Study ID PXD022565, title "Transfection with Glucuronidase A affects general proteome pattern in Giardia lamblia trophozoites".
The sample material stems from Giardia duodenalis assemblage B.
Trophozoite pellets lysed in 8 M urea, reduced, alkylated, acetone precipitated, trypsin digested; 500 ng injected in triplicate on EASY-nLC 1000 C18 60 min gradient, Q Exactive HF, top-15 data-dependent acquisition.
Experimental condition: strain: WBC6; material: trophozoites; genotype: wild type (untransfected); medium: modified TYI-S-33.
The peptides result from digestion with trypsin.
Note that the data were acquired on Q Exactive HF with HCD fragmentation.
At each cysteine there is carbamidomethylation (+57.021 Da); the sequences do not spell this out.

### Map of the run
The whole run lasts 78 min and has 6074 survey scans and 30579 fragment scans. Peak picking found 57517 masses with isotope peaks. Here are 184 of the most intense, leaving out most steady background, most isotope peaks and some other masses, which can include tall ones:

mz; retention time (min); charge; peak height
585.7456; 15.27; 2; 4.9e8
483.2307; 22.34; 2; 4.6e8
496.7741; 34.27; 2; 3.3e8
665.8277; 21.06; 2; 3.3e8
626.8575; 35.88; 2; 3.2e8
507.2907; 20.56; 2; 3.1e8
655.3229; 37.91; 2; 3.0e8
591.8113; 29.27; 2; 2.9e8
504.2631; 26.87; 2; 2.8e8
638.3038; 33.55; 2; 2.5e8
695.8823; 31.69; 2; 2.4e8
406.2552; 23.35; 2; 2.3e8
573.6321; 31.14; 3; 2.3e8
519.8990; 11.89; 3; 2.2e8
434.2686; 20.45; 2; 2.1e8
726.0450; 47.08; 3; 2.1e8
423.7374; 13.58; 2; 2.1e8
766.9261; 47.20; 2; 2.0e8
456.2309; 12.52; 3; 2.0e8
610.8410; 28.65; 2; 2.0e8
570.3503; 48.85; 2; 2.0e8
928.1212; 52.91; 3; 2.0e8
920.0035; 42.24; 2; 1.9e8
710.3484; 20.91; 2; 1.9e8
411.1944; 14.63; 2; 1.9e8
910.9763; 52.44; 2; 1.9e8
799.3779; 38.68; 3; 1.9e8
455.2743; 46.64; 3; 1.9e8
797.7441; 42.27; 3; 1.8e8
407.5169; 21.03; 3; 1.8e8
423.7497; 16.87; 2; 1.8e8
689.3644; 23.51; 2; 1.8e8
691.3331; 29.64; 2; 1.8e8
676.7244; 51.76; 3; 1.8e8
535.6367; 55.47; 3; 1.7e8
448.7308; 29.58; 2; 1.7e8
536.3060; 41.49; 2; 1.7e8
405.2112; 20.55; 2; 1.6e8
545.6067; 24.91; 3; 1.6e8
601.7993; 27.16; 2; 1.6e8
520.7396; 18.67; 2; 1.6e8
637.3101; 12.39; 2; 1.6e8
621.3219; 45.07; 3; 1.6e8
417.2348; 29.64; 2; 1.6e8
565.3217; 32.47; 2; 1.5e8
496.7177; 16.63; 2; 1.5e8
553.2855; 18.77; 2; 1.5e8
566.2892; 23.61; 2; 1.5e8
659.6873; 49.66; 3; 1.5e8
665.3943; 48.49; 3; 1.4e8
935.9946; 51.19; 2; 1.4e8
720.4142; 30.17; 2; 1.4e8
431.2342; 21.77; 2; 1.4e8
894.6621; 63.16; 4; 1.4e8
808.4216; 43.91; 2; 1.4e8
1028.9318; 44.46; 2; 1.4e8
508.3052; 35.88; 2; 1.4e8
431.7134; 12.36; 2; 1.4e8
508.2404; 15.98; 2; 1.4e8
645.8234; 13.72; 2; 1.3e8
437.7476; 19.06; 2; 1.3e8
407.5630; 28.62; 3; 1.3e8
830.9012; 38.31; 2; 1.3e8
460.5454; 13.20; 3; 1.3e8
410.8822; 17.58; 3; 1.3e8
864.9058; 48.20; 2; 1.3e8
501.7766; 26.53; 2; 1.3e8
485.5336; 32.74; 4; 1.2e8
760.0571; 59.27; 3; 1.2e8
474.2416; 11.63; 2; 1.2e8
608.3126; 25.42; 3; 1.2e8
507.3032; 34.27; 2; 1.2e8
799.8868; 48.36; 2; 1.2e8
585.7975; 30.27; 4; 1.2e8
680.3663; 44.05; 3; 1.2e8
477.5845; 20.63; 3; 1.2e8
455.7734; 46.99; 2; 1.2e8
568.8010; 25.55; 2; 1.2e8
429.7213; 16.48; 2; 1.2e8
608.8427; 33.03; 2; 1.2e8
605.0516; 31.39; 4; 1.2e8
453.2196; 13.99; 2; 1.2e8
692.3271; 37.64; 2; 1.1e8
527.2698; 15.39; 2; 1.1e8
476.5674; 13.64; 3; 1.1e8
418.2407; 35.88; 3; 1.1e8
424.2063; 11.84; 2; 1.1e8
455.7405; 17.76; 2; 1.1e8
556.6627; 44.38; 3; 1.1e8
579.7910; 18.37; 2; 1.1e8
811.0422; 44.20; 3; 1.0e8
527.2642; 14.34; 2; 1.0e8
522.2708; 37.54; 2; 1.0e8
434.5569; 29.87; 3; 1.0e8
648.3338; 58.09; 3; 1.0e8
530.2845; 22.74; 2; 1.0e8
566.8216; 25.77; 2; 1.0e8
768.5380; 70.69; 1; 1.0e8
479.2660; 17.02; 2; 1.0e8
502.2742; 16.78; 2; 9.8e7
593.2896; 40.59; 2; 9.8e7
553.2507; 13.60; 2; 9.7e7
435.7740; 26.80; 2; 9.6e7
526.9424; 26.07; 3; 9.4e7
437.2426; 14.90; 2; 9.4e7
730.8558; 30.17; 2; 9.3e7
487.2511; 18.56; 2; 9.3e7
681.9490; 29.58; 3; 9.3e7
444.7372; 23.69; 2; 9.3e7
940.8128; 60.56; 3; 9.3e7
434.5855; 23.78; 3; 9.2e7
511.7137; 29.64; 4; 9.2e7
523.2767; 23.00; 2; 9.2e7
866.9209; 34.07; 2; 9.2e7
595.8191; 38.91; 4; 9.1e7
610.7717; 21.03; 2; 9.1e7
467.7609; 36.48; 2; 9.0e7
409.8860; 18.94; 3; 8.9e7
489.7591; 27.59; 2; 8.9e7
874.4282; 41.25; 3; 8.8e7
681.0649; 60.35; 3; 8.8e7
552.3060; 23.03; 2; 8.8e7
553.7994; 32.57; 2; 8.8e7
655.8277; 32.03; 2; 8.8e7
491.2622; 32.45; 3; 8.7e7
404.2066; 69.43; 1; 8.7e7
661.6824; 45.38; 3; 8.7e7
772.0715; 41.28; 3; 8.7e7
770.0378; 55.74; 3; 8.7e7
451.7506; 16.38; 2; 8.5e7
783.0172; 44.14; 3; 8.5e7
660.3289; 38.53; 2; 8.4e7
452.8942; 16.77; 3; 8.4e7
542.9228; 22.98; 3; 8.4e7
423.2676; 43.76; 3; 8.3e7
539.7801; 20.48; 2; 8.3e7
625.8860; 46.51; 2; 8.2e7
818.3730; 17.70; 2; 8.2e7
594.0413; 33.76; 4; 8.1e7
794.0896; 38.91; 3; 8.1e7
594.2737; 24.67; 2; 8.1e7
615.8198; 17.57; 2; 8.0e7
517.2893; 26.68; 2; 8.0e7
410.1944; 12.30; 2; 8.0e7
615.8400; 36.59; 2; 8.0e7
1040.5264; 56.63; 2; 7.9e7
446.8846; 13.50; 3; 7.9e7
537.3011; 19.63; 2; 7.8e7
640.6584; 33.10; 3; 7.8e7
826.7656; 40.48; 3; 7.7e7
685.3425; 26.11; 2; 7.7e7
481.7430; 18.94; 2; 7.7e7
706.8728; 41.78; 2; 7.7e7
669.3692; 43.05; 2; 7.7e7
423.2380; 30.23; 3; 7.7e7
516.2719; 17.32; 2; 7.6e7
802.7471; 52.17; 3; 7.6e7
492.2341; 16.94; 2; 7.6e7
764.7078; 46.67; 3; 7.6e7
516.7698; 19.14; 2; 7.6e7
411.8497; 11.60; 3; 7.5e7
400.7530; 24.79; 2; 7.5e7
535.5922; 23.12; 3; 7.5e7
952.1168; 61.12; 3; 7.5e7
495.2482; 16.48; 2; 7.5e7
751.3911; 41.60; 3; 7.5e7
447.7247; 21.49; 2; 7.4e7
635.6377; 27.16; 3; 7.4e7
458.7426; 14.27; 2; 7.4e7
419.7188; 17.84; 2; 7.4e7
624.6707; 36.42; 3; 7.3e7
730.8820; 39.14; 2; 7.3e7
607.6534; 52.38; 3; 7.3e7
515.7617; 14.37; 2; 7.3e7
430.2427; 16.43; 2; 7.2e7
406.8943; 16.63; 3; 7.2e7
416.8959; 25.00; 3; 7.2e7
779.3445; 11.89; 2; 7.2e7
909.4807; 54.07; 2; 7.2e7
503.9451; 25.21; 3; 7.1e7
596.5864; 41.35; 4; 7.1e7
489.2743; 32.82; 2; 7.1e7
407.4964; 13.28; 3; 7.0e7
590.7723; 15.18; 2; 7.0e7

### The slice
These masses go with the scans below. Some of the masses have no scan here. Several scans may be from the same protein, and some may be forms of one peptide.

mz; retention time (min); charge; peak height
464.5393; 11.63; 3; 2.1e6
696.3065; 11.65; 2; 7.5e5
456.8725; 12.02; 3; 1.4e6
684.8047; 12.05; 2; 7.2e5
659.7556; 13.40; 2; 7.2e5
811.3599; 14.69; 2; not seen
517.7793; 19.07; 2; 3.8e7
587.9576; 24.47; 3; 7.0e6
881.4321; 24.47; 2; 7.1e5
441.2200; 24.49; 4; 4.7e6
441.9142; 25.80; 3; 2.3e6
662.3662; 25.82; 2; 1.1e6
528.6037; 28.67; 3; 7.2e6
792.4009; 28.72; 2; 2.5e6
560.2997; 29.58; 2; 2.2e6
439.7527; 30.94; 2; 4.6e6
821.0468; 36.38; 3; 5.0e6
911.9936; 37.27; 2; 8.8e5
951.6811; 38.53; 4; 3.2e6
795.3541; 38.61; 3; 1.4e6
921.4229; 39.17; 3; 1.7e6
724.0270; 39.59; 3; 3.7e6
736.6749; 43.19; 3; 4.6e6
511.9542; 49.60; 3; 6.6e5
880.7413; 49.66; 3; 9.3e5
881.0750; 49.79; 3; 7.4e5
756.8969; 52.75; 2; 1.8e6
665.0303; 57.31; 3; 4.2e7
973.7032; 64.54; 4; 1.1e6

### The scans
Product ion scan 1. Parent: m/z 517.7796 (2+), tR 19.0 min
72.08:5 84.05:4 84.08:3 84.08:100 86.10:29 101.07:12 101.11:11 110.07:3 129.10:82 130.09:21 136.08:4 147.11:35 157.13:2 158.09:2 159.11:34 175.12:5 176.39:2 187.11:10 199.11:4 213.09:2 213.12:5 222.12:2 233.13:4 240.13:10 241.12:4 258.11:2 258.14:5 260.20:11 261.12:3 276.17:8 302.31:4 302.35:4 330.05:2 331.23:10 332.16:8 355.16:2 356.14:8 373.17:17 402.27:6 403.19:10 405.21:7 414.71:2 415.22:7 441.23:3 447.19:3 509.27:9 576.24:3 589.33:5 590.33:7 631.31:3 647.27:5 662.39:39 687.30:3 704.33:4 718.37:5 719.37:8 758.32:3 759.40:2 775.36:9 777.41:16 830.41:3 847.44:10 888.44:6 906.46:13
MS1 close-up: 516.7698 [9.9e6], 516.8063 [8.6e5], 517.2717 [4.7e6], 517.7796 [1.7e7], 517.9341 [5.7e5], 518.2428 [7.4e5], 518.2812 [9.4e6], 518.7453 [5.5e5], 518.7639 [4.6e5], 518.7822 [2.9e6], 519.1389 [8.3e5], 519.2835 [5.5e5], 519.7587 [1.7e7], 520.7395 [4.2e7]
Interpretation: KEDPYAALK
Estimated confidence: 99%
Peak assignments: y1 (147.11) | y2 (260.20) | y3 (331.23) | y4 (402.27) | y6 (662.39) | y7 (777.41) | y8 (906.46) | b2 (258.14) | b3 (373.17) | b6 (704.33) | b7 (775.36) | b8 (888.44) | y1-H2O (129.10) | y1-NH3 (130.09) | y7-H2O (759.40) | b2-H2O (240.13) | b2-NH3 (241.12) | b3-H2O (355.16) | b3-NH3 (356.14) | b6-NH3 (687.30) | a1 (101.11) | p-NH3²⁺ (509.27) | int(DP) (213.09) | int(PY-CO) (233.13) | int(PY) (261.12) | int(PYA) (332.16) | int(PYAA) (403.19) | int(DPYA) (447.19) | imm. E-H2O (84.05) | imm. K-NH3 (84.08) | imm. L/I (86.10) | imm. Y (136.08)

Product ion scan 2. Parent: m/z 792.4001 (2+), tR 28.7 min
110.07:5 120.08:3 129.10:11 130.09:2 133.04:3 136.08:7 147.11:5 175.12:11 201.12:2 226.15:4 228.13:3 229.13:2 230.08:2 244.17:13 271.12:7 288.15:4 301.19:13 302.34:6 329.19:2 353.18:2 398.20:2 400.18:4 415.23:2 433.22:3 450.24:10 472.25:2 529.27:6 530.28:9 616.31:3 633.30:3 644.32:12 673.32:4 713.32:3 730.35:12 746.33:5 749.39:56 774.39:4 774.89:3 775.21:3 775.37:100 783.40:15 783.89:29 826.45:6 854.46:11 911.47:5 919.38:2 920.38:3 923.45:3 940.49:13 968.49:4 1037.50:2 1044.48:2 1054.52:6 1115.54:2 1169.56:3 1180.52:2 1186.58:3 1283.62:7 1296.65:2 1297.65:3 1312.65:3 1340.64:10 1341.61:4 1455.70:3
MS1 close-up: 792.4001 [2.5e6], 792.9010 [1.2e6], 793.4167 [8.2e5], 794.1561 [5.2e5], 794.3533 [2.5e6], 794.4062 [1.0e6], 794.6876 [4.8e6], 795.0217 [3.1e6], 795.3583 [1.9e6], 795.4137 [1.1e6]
Interpretation: MRLENPLGGSGGNGPK
Estimated confidence: 99%
Peak assignments: y1 (147.11) | y2 (244.17) | y3 (301.19) | y4 (415.23) | y5 (472.25) | y6 (529.27) | y7 (616.31) | y8 (673.32) | y9 (730.35) | y12 (1054.52) | y14 (1296.65) | b2 (288.15) | b4 (530.28) | b5 (644.32) | b7 (854.46) | b8 (911.47) | b9 (968.49) | b12 (1169.56) | b13 (1283.62) | b14 (1340.64) | y1-H2O (129.10) | y1-NH3 (130.09) | y2-H2O (226.15) | y4-NH3 (398.20) | y9-NH3 (713.32) | y11-NH3 (923.45) | b2-NH3 (271.12) | b13-H2O²⁺ (633.30) | a14 (1312.65) | p-H2O²⁺ (783.40) | p-NH3²⁺ (783.89) | int(LGG) (228.13) | y14 iso1 (1297.65)

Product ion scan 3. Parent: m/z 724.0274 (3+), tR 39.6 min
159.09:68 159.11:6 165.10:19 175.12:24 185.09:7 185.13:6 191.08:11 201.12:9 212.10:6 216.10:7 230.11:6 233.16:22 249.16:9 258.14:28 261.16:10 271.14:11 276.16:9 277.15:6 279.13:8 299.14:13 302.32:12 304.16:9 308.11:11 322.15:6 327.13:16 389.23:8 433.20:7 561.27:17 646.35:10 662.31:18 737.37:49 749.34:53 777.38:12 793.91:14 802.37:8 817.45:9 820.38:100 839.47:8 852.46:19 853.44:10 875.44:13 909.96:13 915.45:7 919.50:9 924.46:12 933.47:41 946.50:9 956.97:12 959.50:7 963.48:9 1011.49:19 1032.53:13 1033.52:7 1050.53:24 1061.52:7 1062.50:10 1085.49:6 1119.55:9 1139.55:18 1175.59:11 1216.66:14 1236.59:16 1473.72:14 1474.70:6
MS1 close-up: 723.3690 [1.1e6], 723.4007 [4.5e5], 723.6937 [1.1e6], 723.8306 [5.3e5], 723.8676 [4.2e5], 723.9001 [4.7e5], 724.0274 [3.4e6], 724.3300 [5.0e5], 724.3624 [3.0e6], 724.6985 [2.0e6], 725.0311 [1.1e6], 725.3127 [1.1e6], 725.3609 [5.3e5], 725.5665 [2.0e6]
Interpretation: SGIYYLPCEKDDVQIIEK
Estimated confidence: 90%
Peak assignments: y2 (276.16) | y3 (389.23) | y8 (959.50) | y12 (1473.72) | y12²⁺ (737.37) | y13²⁺ (793.91) | y14²⁺ (875.44) | y15²⁺ (956.97) | b3 (258.14) | y17-NH3²⁺ (1033.52)
Further peaks fit a co-eluting peptide: KPYPAVSYGSWLASTQEER (3+, m/z 723.69): y1 (175.12) | y2 (304.16) | y3 (433.20) | y5 (662.31) | y6 (749.34) | y7 (820.38) | y8 (933.47) | b10 (1050.53)

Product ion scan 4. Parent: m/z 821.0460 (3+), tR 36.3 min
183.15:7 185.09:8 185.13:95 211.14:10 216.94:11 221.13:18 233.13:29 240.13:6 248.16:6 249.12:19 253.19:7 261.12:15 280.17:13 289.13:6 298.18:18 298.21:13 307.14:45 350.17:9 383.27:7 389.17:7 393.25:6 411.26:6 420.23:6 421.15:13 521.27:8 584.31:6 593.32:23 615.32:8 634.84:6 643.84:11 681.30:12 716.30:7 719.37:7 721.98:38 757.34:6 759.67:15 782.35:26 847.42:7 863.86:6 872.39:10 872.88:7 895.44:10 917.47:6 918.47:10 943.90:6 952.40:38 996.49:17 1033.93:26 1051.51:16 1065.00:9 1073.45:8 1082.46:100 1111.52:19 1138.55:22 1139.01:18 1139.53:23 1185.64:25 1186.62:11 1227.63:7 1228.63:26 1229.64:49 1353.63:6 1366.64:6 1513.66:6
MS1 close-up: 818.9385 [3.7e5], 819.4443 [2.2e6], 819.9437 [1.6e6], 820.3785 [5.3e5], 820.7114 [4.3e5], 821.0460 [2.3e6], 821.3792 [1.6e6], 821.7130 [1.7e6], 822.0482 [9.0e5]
Interpretation: AILPYCTECNKDTLTCTICK
Estimated confidence: 99%
Peak assignments: y2 (307.14) | y3 (420.23) | y4 (521.27) | y5 (681.30) | y6 (782.35) | y7 (895.44) | y8 (996.49) | y9 (1111.52) | y11 (1353.63) | y12 (1513.66) | y12²⁺ (757.34) | y14²⁺ (872.39) | y15²⁺ (952.40) | y16²⁺ (1033.93) | y17²⁺ (1082.46) | y17³⁺ (721.98) | y18²⁺ (1139.01) | y18³⁺ (759.67) | b2 (185.13) | b3 (298.21) | y2-H2O (289.13) | y15-NH3²⁺ (943.90) | y17-H2O²⁺ (1073.45) | int(LP-CO) (183.15) | int(LP) (211.14) | int(PY-CO) (233.13) | int(PY) (261.12) | int(PYC) (421.15)

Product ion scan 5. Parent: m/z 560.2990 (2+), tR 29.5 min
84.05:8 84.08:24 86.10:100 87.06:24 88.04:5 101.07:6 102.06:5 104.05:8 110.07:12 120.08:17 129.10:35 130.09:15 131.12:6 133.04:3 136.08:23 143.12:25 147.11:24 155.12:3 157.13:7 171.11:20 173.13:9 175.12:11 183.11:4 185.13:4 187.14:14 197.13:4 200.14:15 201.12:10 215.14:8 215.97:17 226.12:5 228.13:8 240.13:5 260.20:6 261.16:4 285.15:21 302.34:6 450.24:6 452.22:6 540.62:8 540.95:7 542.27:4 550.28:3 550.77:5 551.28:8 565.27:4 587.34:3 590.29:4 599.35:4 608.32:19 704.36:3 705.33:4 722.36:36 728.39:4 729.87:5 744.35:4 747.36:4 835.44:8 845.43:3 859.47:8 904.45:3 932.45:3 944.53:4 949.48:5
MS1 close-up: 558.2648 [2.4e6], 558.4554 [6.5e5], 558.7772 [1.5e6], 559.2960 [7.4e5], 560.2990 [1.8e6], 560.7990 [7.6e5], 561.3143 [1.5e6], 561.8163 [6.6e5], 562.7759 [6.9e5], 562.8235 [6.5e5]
Interpretation: GLNINGVNRY
Estimated confidence: 99%
Peak assignments: y3 (452.22) | y5 (608.32) | y6 (722.36) | y7 (835.44) | y8 (949.48) | b2 (171.11) | b3 (285.15) | y6-NH3 (705.33) | y8-NH3 (932.45) | a2 (143.12) | imm. L/I (86.10) | imm. N (87.06) | imm. Y (136.08)

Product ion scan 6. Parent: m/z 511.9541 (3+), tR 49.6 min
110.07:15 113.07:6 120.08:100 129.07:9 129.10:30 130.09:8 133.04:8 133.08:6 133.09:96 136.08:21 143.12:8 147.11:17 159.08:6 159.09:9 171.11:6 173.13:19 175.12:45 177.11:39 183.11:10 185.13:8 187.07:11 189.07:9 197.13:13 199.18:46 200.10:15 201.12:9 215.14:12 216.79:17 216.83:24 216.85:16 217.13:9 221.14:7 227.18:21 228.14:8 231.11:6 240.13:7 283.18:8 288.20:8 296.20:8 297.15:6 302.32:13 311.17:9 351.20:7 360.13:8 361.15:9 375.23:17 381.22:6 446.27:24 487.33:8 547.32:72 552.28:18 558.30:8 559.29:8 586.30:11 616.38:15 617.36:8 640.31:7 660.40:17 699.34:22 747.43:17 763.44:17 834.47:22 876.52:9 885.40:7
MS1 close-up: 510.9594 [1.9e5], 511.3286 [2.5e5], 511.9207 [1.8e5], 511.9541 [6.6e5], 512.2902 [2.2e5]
Interpretation: LIAQCISSITASLR at M+1
Estimated confidence: 90%
Peak assignments: y1 (175.12) | y2 (288.20) | y3 (375.23) | y4 (446.27) | y5 (547.32) | y6 (660.40) | y7 (747.43) | y8 (834.47) | b2 (227.18) | b5 (586.30) | a2 (199.18) | a5 (558.30) | int(AQC) (360.13) | int(CIS) (361.15) | imm. C(cam) (133.04)

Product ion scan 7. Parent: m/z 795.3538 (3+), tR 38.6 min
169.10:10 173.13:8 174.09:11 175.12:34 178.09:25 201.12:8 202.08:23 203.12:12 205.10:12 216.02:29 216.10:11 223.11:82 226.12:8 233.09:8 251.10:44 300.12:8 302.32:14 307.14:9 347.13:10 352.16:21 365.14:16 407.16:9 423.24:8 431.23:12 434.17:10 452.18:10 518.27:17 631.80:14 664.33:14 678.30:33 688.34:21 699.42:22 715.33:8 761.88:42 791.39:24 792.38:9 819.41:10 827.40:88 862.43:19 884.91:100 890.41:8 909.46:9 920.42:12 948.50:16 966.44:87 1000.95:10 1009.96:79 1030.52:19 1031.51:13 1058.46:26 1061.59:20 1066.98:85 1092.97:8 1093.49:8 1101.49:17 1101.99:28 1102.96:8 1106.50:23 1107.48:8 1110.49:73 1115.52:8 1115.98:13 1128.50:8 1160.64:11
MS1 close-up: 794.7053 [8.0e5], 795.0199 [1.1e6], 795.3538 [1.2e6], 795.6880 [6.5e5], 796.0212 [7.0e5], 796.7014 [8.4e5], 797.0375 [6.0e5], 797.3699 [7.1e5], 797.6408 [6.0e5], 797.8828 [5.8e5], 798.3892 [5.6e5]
Interpretation: YSNSYDMFIRGEEICSGAQR at M+1
Estimated confidence: 99%
Peak assignments: y1 (175.12) | y4 (431.23) | y5 (518.27) | y6 (678.30) | y7 (791.39) | y8 (920.42) | y10 (1106.50) | y11²⁺ (631.80) | y12²⁺ (688.34) | y13²⁺ (761.88) | y14²⁺ (827.40) | y15²⁺ (884.91) | y16²⁺ (966.44) | y17²⁺ (1009.96) | y18²⁺ (1066.98) | y19²⁺ (1110.49) | b2 (251.10) | b3 (365.14) | b4 (452.18) | y17-H2O²⁺ (1000.95) | y18-NH3²⁺ (1058.46) | y19-H2O²⁺ (1101.49) | y19-NH3²⁺ (1101.99) | b2-H2O (233.09) | b3-H2O (347.13) | b4-H2O (434.17) | a2 (223.11) | int(SN-CO) (174.09) | int(SN) (202.08) | int(SGA) (216.10)

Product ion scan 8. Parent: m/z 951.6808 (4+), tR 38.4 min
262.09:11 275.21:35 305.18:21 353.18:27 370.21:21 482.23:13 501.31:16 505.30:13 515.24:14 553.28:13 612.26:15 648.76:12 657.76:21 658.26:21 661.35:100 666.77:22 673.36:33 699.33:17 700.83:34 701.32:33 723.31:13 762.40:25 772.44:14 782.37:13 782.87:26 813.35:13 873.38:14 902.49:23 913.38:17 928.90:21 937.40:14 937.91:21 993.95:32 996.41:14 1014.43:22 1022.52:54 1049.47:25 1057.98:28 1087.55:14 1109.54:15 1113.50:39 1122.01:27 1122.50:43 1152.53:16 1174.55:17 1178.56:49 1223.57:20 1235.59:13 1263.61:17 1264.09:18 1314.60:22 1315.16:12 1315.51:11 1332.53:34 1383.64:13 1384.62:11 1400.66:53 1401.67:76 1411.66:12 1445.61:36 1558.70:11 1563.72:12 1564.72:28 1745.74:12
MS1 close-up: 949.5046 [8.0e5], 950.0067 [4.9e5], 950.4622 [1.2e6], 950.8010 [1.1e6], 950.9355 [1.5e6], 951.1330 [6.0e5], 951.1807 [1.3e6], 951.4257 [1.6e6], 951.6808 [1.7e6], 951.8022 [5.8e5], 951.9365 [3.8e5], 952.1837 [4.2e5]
Interpretation: STGIEHCQTCTGILQQLQCTTCNSPYTPSSDKK at M+3
Estimated confidence: 80%
Competing matches: STGIEHCQTCTGILQ[Deamidated]QLQCTTCNSPYTPSSDKK at M+2, probability 15%
A deamidated peptide is hard to tell from a heavier isotope of the unmodified one.
Peak assignments (best match): y2 (275.21) | y6 (661.35) | y7 (762.40) | y9 (1022.52) | y10 (1109.54) | y15 (1745.74) | y15²⁺ (873.38) | y16²⁺ (937.40) | y17²⁺ (993.95) | y18²⁺ (1057.98) | y19²⁺ (1122.01) | y20²⁺ (1178.56) | y22²⁺ (1263.61) | b8 (913.38) | b9 (1014.43) | b12 (1332.53) | b12²⁺ (666.77) | b13 (1445.61) | b13²⁺ (723.31) | b14 (1558.70) | y16-NH3²⁺ (928.90) | y18-NH3²⁺ (1049.47) | y19-NH3²⁺ (1113.50) | b9-H2O (996.41) | b12-NH3 (1315.51) | b12-H2O²⁺ (657.76) | b12-NH3²⁺ (658.26) | int(TC) (262.09) | int(LQQ) (370.21) | int(PSSDK) (515.24) | y16²⁺ iso1 (937.91)

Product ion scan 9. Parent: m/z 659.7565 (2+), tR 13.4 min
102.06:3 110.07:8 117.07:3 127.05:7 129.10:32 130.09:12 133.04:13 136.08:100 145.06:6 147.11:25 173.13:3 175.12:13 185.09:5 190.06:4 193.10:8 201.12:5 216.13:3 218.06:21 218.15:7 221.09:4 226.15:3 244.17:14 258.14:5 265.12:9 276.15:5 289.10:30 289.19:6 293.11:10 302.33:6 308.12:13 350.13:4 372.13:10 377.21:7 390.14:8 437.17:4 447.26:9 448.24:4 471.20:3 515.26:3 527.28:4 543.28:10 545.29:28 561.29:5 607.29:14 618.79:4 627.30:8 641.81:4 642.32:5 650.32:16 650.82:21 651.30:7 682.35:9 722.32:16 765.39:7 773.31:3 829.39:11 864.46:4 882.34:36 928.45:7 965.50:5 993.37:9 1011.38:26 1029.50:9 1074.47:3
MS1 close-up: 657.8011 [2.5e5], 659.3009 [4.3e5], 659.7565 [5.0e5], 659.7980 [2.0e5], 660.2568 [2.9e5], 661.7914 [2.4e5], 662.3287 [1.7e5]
Interpretation: SGYECDCGTAAK
Estimated confidence: 99%
Peak assignments: y1 (147.11) | y2 (218.15) | y3 (289.19) | y5 (447.26) | y6 (607.29) | y7 (722.32) | y8 (882.34) | y9 (1011.38) | b2 (145.06) | b3 (308.12) | b4 (437.17) | y1-H2O (129.10) | y1-NH3 (130.09) | y2-NH3 (201.12) | y9-H2O (993.37) | b2-H2O (127.05) | a2 (117.07) | int(GY-CO) (193.10) | int(GY) (221.09) | int(YE-CO) (265.12) | int(YE) (293.11) | int(GYE) (350.13) | imm. E (102.06) | imm. C(cam) (133.04) | imm. Y (136.08)
Further peaks fit a co-eluting peptide: CGATVM[Oxidation]HPATEK (2+, m/z 659.30): b2 (218.06) | y2 (276.15) | b3 (289.10) | y3 (377.21) | b4 (390.14) | y4 (448.24) | y5 (545.29) | y6 (682.35) | b7 (773.31) | y7 (829.39) | y8 (928.45) | y9 (1029.50)

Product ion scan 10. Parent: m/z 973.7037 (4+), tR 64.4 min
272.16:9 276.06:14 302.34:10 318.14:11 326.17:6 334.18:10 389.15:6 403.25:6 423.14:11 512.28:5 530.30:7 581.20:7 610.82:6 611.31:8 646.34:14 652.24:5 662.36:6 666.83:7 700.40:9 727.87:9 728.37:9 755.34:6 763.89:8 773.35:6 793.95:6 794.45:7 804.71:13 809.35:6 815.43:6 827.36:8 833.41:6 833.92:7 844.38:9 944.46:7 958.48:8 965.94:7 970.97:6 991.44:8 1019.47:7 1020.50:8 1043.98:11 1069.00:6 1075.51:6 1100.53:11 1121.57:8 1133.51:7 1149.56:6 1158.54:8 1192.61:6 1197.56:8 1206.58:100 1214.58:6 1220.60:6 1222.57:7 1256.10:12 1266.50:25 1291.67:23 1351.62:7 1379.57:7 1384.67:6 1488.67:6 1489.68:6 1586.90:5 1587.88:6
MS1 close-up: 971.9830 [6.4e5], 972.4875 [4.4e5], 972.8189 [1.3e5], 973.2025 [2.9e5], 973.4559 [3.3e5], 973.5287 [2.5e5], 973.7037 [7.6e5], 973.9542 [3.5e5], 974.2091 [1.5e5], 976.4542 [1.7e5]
Interpretation: no confident match

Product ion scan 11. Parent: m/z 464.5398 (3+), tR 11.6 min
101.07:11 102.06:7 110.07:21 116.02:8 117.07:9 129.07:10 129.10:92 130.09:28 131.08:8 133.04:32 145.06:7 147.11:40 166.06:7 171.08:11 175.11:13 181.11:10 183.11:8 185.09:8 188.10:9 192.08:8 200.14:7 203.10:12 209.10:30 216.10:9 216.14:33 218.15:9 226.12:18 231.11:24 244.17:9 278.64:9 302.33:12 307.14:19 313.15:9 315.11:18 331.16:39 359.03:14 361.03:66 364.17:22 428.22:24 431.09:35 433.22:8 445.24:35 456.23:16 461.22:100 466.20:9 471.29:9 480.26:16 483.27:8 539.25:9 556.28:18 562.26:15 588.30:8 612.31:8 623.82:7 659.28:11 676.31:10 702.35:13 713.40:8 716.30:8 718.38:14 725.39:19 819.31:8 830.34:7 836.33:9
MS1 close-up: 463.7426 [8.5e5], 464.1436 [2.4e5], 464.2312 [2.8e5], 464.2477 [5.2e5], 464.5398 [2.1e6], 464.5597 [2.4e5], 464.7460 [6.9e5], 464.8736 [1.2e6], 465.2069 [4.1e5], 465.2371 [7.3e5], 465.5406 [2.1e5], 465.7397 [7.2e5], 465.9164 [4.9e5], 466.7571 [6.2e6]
Interpretation: KSDPQCNTPGCK
Estimated confidence: 99%
Peak assignments: y1 (147.11) | y2 (307.14) | y3 (364.17) | y4 (461.22) | y4²⁺ (231.11) | y5 (562.26) | y6 (676.31) | y7 (836.33) | b2 (216.14) | b3 (331.16) | b5 (556.28) | b5²⁺ (278.64) | b6 (716.30) | b7 (830.34) | b8²⁺ (466.20) | y1-H2O (129.10) | y1-NH3 (130.09) | y6-NH3 (659.28) | y7-NH3 (819.31) | b3-H2O (313.15) | b5-NH3 (539.25) | int(PGC) (315.11) | imm. Q (101.07) | imm. C(cam) (133.04)

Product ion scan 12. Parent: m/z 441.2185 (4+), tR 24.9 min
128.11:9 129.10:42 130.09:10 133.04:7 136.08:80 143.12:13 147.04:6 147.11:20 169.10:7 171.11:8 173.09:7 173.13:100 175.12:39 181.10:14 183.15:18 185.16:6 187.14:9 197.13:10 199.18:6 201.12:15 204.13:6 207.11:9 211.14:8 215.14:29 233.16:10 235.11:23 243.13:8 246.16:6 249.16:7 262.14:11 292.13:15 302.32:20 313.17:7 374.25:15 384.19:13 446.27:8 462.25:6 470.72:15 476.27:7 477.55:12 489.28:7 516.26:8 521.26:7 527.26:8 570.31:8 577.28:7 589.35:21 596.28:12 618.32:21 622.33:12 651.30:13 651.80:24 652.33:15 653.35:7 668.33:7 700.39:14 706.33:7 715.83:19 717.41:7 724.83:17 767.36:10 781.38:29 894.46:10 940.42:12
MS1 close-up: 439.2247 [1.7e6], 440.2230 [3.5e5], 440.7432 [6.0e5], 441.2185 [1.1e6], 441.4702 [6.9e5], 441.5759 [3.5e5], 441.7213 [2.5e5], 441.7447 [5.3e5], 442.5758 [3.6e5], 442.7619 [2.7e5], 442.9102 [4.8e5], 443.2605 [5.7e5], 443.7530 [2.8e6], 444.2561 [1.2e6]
Interpretation: SIIEQCHIEYDKAR
Estimated confidence: 98%
Peak assignments: y1 (175.12) | y2 (246.16) | y3 (374.25) | y4 (489.28) | y6 (781.38) | y7 (894.46) | y8²⁺ (516.26) | y9²⁺ (596.28) | y11²⁺ (724.83) | b2 (201.12) | y10-H2O²⁺ (651.30) | y10-NH3²⁺ (651.80) | y11-H2O²⁺ (715.83) | a2 (173.13) | int(IE-CO) (215.14) | int(IE) (243.13) | imm. C(cam) (133.04) | imm. Y (136.08)

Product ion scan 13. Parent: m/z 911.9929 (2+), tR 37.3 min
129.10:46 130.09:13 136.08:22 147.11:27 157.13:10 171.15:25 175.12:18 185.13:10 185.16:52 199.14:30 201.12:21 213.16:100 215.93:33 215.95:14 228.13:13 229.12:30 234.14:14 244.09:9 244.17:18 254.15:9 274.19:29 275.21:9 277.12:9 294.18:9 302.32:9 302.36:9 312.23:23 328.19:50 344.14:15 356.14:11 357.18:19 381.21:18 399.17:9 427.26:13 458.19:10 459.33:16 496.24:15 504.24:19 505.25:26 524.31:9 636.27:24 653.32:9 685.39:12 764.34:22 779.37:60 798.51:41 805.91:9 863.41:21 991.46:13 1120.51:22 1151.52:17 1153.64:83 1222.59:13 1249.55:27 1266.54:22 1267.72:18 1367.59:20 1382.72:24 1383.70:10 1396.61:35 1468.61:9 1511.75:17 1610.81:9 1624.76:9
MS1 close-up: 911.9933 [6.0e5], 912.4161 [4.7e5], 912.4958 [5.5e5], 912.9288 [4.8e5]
Interpretation: VLVEDNPEEPLEALKK
Estimated confidence: 99%
Peak assignments: y1 (147.11) | y2 (275.21) | y4 (459.33) | y7 (798.51) | y10 (1153.64) | y12 (1382.72) | y13 (1511.75) | y14 (1610.81) | y14²⁺ (805.91) | b2 (213.16) | b3 (312.23) | y1-H2O (129.10) | y1-NH3 (130.09) | a2 (185.16) | int(VED) (344.14) | int(PEE) (356.14) | int(VEDN) (458.19) | int(PLEAL) (524.31)
Further peaks fit a co-eluting peptide: VVEVFEEQVQSCDVR (2+, m/z 911.93): y1 (175.12) | b2 (199.14) | y2 (274.19) | b3 (328.19) | b4 (427.26) | y5 (636.27) | y6 (764.34) | y7 (863.41) | y8 (991.46) | y9 (1120.51) | y10 (1249.55) | y11 (1396.61)

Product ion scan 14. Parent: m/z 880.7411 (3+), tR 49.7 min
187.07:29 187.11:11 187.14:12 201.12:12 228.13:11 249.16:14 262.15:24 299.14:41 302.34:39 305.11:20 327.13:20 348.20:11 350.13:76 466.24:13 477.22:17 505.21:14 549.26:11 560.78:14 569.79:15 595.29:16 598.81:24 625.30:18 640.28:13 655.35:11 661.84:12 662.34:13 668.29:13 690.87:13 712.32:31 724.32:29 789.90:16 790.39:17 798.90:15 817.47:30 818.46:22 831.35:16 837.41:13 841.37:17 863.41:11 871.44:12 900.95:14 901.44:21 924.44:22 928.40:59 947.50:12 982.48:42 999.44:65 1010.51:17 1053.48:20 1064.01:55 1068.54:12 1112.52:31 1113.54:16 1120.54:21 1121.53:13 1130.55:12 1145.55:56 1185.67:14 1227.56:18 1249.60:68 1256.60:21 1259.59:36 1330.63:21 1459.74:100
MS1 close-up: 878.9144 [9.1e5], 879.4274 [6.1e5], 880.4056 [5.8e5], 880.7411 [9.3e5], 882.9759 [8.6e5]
Interpretation: DAYYYYGFHPLPVESIEEQYR at M+1
Estimated confidence: 99%
Peak assignments: y3 (466.24) | y4 (595.29) | y5 (724.32) | y6 (837.41) | y7 (924.44) | y8 (1053.48) | y10 (1249.60) | y10²⁺ (625.30) | y12 (1459.74) | y13²⁺ (798.90) | y15²⁺ (900.95) | y16²⁺ (982.48) | y17²⁺ (1064.01) | y18²⁺ (1145.55) | b2 (187.07) | b3 (350.13) | y13-H2O²⁺ (789.90) | y13-NH3²⁺ (790.39) | int(SI) (201.12) | int(YY-CO) (299.14) | int(YY) (327.13)

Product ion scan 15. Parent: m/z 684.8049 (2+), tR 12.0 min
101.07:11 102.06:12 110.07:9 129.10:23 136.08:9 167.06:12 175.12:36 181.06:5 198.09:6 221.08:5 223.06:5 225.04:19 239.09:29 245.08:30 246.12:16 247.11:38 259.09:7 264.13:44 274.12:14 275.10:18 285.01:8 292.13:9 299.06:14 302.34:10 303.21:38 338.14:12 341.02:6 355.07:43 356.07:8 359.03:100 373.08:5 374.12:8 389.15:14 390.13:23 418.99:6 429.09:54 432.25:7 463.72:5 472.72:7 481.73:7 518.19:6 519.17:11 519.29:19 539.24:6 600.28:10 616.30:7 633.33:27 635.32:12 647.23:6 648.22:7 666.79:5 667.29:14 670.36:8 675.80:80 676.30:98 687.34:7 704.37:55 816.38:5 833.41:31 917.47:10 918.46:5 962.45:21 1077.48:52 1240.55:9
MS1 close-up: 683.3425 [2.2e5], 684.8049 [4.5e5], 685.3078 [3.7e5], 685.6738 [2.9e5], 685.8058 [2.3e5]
Interpretation: QYDEEANSEKR
Estimated confidence: 99%
Peak assignments: y1 (175.12) | y2 (303.21) | y3 (432.25) | y4 (519.29) | y5 (633.33) | y6 (704.37) | y7 (833.41) | y8 (962.45) | y8²⁺ (481.73) | y9 (1077.48) | y9²⁺ (539.24) | y10 (1240.55) | b2 (292.13) | y5-NH3 (616.30) | y6-NH3 (687.34) | y7-NH3 (816.38) | y8-H2O²⁺ (472.72) | b2-H2O (274.12) | b2-NH3 (275.10) | b3-H2O (389.15) | b3-NH3 (390.13) | b4-H2O (518.19) | b4-NH3 (519.17) | b5-H2O (647.23) | b5-NH3 (648.22) | a1 (101.07) | a2 (264.13) | p-H2O²⁺ (675.80) | p-NH3²⁺ (676.30) | int(DE) (245.08) | int(EE) (259.09) | int(DEE) (374.12) | imm. E (102.06) | imm. Y (136.08)

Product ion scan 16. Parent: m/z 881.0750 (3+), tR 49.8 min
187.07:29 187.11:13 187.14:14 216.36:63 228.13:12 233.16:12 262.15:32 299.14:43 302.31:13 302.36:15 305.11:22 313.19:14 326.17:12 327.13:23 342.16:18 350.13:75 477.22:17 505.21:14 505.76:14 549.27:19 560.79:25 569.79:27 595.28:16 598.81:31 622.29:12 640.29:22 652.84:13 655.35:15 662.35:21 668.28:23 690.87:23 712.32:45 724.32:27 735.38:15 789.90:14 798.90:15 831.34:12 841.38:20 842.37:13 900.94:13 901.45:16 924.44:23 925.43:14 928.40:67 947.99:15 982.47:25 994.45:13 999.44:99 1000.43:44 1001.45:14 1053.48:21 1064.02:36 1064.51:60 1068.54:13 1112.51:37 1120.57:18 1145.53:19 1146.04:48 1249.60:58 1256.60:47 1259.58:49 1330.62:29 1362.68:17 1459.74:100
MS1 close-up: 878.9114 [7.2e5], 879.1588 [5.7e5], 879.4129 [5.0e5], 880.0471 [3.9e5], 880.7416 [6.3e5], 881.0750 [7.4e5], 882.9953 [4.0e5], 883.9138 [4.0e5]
Interpretation: DAYYYYGFHPLPVESIEEQYR at M+2
Estimated confidence: 99%
Peak assignments: y4 (595.28) | y5 (724.32) | y7 (924.44) | y8 (1053.48) | y10 (1249.60) | y11 (1362.68) | y12 (1459.74) | y13²⁺ (798.90) | y15²⁺ (900.94) | y16²⁺ (982.47) | y17²⁺ (1064.02) | y18²⁺ (1145.53) | b2 (187.07) | b3 (350.13) | y13-H2O²⁺ (789.90) | int(PVE) (326.17) | int(GFH) (342.16) | int(YGFH) (505.21) | y15²⁺ iso1 (901.45) | y18²⁺ iso1 (1146.04)

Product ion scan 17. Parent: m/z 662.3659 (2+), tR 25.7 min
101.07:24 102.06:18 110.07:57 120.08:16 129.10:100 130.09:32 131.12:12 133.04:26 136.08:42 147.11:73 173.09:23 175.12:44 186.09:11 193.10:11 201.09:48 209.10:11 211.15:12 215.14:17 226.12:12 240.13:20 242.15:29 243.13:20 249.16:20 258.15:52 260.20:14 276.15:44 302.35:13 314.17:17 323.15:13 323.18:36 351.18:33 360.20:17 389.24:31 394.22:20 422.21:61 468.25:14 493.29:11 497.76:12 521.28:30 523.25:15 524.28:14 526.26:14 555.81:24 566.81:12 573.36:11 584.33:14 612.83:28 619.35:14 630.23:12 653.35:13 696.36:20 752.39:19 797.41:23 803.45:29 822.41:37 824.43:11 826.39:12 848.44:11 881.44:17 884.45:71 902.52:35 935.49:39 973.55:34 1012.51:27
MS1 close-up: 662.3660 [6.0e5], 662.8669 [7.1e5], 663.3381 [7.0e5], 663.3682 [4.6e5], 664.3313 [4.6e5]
Interpretation: VGGHAVTEALIEK
Estimated confidence: 99%
Peak assignments: y1 (147.11) | y2 (276.15) | y3 (389.24) | y5 (573.36) | y7 (803.45) | y8 (902.52) | y9 (973.55) | y10²⁺ (555.81) | y11²⁺ (584.33) | y12²⁺ (612.83) | b4 (351.18) | b5 (422.21) | b6 (521.28) | b9 (822.41) | b10 (935.49) | b10²⁺ (468.25) | y1-NH3 (130.09) | y2-H2O (258.15) | a2 (129.10) | a4 (323.18) | a5 (394.22) | a6 (493.29) | int(HA) (209.10) | int(IE-CO) (215.14) | int(IE) (243.13) | int(GGHA) (323.15) | imm. E (102.06) | imm. H (110.07)
Further peaks fit a co-eluting peptide: AELQSTGSYTLR (2+, m/z 663.34): y1 (175.12) | b2 (201.09) | y6 (696.36) | y7 (797.41) | y8 (884.45) | y9 (1012.51)

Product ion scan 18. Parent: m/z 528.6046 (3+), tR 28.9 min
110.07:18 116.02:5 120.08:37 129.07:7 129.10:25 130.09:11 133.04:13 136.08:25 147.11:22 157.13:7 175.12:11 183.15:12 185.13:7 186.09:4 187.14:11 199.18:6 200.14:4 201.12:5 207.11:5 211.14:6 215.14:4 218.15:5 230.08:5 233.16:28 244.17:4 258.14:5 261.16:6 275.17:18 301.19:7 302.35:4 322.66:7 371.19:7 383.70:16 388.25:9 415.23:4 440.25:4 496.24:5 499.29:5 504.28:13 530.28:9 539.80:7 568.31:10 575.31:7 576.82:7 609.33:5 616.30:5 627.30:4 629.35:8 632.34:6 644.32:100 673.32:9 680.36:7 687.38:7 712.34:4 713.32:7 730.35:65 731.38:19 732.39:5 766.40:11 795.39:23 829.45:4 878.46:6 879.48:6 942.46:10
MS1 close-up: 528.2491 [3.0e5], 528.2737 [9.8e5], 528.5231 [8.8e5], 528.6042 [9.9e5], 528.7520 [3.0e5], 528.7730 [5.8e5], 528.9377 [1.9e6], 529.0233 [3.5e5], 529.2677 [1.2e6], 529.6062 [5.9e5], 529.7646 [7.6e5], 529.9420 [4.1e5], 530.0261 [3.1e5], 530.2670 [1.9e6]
Same neutral mass as scan 2, in a different charge state and at about the same time. Recurring here: that scan's b5, y1, y2, y3, y4, y7, y8 and y9.
Interpretation: MRLENPLGGSGGNGPK
Estimated confidence: 99%
Peak assignments: y1 (147.11) | y2 (244.17) | y3 (301.19) | y4 (415.23) | y7 (616.30) | y8 (673.32) | y9 (730.35) | b4 (530.28) | b5 (644.32) | b5²⁺ (322.66) | b6²⁺ (371.19) | y1-H2O (129.10) | y1-NH3 (130.09) | y9-H2O (712.34) | y9-NH3 (713.32) | b5-NH3 (627.30)

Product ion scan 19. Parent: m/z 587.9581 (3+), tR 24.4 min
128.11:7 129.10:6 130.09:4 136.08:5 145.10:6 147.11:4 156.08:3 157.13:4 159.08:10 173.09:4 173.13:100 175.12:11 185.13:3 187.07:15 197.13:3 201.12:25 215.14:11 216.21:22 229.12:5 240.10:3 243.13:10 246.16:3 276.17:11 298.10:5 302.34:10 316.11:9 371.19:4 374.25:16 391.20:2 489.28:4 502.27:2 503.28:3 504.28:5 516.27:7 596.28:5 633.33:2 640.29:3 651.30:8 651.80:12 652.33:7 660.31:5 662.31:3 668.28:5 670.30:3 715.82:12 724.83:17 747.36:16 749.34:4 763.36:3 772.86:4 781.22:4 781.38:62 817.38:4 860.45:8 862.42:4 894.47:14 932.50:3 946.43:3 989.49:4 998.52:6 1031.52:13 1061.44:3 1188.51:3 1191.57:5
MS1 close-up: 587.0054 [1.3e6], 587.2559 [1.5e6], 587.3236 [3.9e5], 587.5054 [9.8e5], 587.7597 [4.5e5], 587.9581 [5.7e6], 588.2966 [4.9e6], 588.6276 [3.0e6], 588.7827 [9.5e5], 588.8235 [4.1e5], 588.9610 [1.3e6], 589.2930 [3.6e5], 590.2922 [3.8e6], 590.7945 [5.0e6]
The same neutral mass as scan 12, at another charge and at about the same time. Recurring here: scan 12's y2, y3, y4, y6, y7, y8²⁺, y9²⁺ and y11²⁺.
Interpretation: SIIEQCHIEYDKAR
Estimated confidence: 99%
Peak assignments: y1 (175.12) | y2 (246.16) | y3 (374.25) | y4 (489.28) | y6 (781.38) | y6²⁺ (391.20) | y7 (894.47) | y8 (1031.52) | y8²⁺ (516.27) | y9 (1191.57) | y9²⁺ (596.28) | y10²⁺ (660.31) | y11²⁺ (724.83) | b2 (201.12) | y10-H2O²⁺ (651.30) | y10-NH3²⁺ (651.80) | y11-H2O²⁺ (715.82) | y12-NH3²⁺ (772.86) | a2 (173.13) | int(IE-CO) (215.14) | int(IE) (243.13) | int(CH) (298.10) | int(IEQ) (371.19) | imm. Y (136.08)

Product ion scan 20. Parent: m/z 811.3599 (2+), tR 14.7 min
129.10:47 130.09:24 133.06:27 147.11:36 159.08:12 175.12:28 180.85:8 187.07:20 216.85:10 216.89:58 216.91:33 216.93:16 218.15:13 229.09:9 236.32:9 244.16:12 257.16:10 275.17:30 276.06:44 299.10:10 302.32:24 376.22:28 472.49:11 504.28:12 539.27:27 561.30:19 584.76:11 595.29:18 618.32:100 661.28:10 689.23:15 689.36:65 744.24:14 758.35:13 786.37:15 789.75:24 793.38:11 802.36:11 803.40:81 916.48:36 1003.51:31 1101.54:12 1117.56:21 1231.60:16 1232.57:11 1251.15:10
Interpretation: DCNNNSLNAGGGATGAK at M+1
Estimated confidence: 98%
Peak assignments: y1 (147.11) | y2 (218.15) | y3 (275.17) | y4 (376.22) | y6 (504.28) | y7 (561.30) | y8 (618.32) | y9 (689.36) | y10 (803.40) | y11 (916.48) | y12 (1003.51) | y13 (1117.56) | y14 (1231.60) | b2 (276.06) | y1-H2O (129.10) | y1-NH3 (130.09) | y10-NH3 (786.37) | int(TG) (159.08) | int(NN) (229.09)

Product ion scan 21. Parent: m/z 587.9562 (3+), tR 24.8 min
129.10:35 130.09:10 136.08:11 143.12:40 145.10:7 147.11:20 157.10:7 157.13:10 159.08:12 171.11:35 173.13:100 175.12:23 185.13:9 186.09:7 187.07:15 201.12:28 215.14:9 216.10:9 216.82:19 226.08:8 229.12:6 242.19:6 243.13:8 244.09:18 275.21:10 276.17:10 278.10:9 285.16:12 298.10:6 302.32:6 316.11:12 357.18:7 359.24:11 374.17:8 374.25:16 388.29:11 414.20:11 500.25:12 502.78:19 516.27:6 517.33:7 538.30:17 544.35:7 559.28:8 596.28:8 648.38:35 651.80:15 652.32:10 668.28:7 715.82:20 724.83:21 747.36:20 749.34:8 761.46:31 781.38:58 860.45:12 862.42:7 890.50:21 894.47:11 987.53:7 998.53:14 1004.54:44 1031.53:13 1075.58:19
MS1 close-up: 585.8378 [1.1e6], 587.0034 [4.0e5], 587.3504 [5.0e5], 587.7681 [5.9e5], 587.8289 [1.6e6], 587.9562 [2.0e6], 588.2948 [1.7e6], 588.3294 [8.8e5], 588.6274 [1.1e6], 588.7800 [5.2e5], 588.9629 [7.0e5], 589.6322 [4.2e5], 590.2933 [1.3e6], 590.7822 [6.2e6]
Same neutral mass as scan 12, at another charge and at about the same time. The peaks in common include that scan's b2, y1, y3, y6, y7, y8²⁺, y9²⁺ and y11²⁺.
Interpretation: SIIEQCHIEYDKAR
Estimated confidence: 99%
Peak assignments: y1 (175.12) | y3 (374.25) | y6 (781.38) | y7 (894.47) | y8 (1031.53) | y8²⁺ (516.27) | y9²⁺ (596.28) | y11²⁺ (724.83) | b2 (201.12) | y10-NH3²⁺ (651.80) | y11-H2O²⁺ (715.82) | a2 (173.13) | imm. Y (136.08)
Further peaks fit a co-eluting peptide: VANEIMELKK (2+, m/z 587.83): y1 (147.11) | b2 (171.11) | y2 (275.21) | b3 (285.16) | y3 (388.29) | b4 (414.20) | y4 (517.33) | y5 (648.38) | y6 (761.46) | y7 (890.50) | y8 (1004.54) | y9 (1075.58)

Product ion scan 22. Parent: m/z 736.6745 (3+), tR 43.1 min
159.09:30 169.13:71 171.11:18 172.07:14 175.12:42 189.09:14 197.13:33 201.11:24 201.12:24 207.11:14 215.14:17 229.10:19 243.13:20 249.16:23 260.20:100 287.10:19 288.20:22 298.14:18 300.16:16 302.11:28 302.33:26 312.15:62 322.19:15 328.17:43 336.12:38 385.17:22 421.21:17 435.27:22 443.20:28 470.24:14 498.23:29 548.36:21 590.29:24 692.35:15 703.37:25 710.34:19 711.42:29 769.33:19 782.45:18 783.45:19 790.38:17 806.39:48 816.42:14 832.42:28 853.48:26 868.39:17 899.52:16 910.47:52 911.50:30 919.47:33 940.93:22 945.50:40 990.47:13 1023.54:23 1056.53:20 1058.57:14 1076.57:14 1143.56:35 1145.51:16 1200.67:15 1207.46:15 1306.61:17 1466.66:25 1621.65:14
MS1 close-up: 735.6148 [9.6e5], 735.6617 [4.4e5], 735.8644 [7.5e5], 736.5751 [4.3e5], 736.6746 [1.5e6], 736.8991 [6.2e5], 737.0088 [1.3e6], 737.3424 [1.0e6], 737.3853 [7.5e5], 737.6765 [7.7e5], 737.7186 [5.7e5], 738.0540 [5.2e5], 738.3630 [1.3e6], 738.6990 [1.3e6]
Interpretation: MPVDWICYSHINTESDIK
Estimated confidence: 99%
Peak assignments: y2 (260.20) | y6 (692.35) | y7 (806.39) | y8 (919.47) | y9 (1056.53) | y10 (1143.56) | y11 (1306.61) | y12 (1466.66) | y13²⁺ (790.38) | y15²⁺ (940.93) | y16²⁺ (990.47) | b2 (229.10) | b3 (328.17) | b4 (443.20) | a2 (201.11) | int(PVD) (312.15) | int(PVDW) (498.23) | imm. W (159.09)

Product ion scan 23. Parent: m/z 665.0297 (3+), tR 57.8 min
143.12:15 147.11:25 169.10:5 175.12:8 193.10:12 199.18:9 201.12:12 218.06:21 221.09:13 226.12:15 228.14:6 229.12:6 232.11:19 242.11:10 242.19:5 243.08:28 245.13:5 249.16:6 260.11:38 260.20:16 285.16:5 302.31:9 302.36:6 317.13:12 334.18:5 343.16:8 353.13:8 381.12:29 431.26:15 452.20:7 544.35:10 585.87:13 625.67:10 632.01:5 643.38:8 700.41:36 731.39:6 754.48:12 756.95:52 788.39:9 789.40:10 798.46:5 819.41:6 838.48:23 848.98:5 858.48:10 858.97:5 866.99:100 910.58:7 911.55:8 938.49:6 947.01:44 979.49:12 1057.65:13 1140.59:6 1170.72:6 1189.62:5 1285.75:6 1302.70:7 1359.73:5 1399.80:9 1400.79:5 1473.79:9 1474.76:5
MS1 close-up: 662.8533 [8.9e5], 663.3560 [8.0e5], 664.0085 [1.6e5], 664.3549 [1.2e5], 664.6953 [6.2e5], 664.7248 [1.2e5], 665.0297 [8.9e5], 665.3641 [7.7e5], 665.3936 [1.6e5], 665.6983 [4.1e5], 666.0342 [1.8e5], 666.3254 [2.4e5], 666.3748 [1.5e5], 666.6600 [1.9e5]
Interpretation: no confident match
Seems to contain ions of: VCGYLNDLFRPILGNLK (3+, m/z 664.70): y1 (147.11) | b2 (260.11) | y2 (260.20) | b3 (317.13) | y4 (431.26) | y5 (544.35) | y7 (754.48) | y8 (910.58) | y9 (1057.65) | y12 (1399.80)

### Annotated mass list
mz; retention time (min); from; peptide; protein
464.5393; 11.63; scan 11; KSDPQCNTPGCK; -
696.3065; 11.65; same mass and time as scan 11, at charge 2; KSDPQCNTPGCK; -
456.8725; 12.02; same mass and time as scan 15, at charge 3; QYDEEANSEKR; -
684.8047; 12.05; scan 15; QYDEEANSEKR; -
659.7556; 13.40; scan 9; SGYECDCGTAAK; -
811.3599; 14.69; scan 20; DCNNNSLNAGGGATGAK at M+1; -
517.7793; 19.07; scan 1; KEDPYAALK; -
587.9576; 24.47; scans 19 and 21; SIIEQCHIEYDKAR; -
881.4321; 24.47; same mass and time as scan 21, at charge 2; SIIEQCHIEYDKAR; -
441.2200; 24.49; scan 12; SIIEQCHIEYDKAR; -
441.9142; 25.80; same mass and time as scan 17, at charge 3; VGGHAVTEALIEK; -
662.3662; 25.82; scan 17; VGGHAVTEALIEK; -
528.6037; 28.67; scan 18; MRLENPLGGSGGNGPK; -
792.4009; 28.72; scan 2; MRLENPLGGSGGNGPK; -
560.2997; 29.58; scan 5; GLNINGVNRY; -
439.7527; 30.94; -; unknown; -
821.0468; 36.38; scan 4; AILPYCTECNKDTLTCTICK; -
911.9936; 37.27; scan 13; VLVEDNPEEPLEALKK; -
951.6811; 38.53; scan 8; STGIEHCQTCTGILQQLQCTTCNSPYTPSSDKK at M+3 (uncertain); -
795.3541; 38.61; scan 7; YSNSYDMFIRGEEICSGAQR at M+1; -
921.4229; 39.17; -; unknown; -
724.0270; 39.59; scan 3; SGIYYLPCEKDDVQIIEK; -
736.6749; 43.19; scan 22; MPVDWICYSHINTESDIK; -
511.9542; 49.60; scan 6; LIAQCISSITASLR at M+1; Tubulin alpha chain (A0A132P0L0)
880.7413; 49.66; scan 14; DAYYYYGFHPLPVESIEEQYR at M+1; -
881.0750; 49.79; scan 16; DAYYYYGFHPLPVESIEEQYR at M+2; -
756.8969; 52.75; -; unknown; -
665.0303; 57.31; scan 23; unknown; -
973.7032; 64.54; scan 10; unknown; -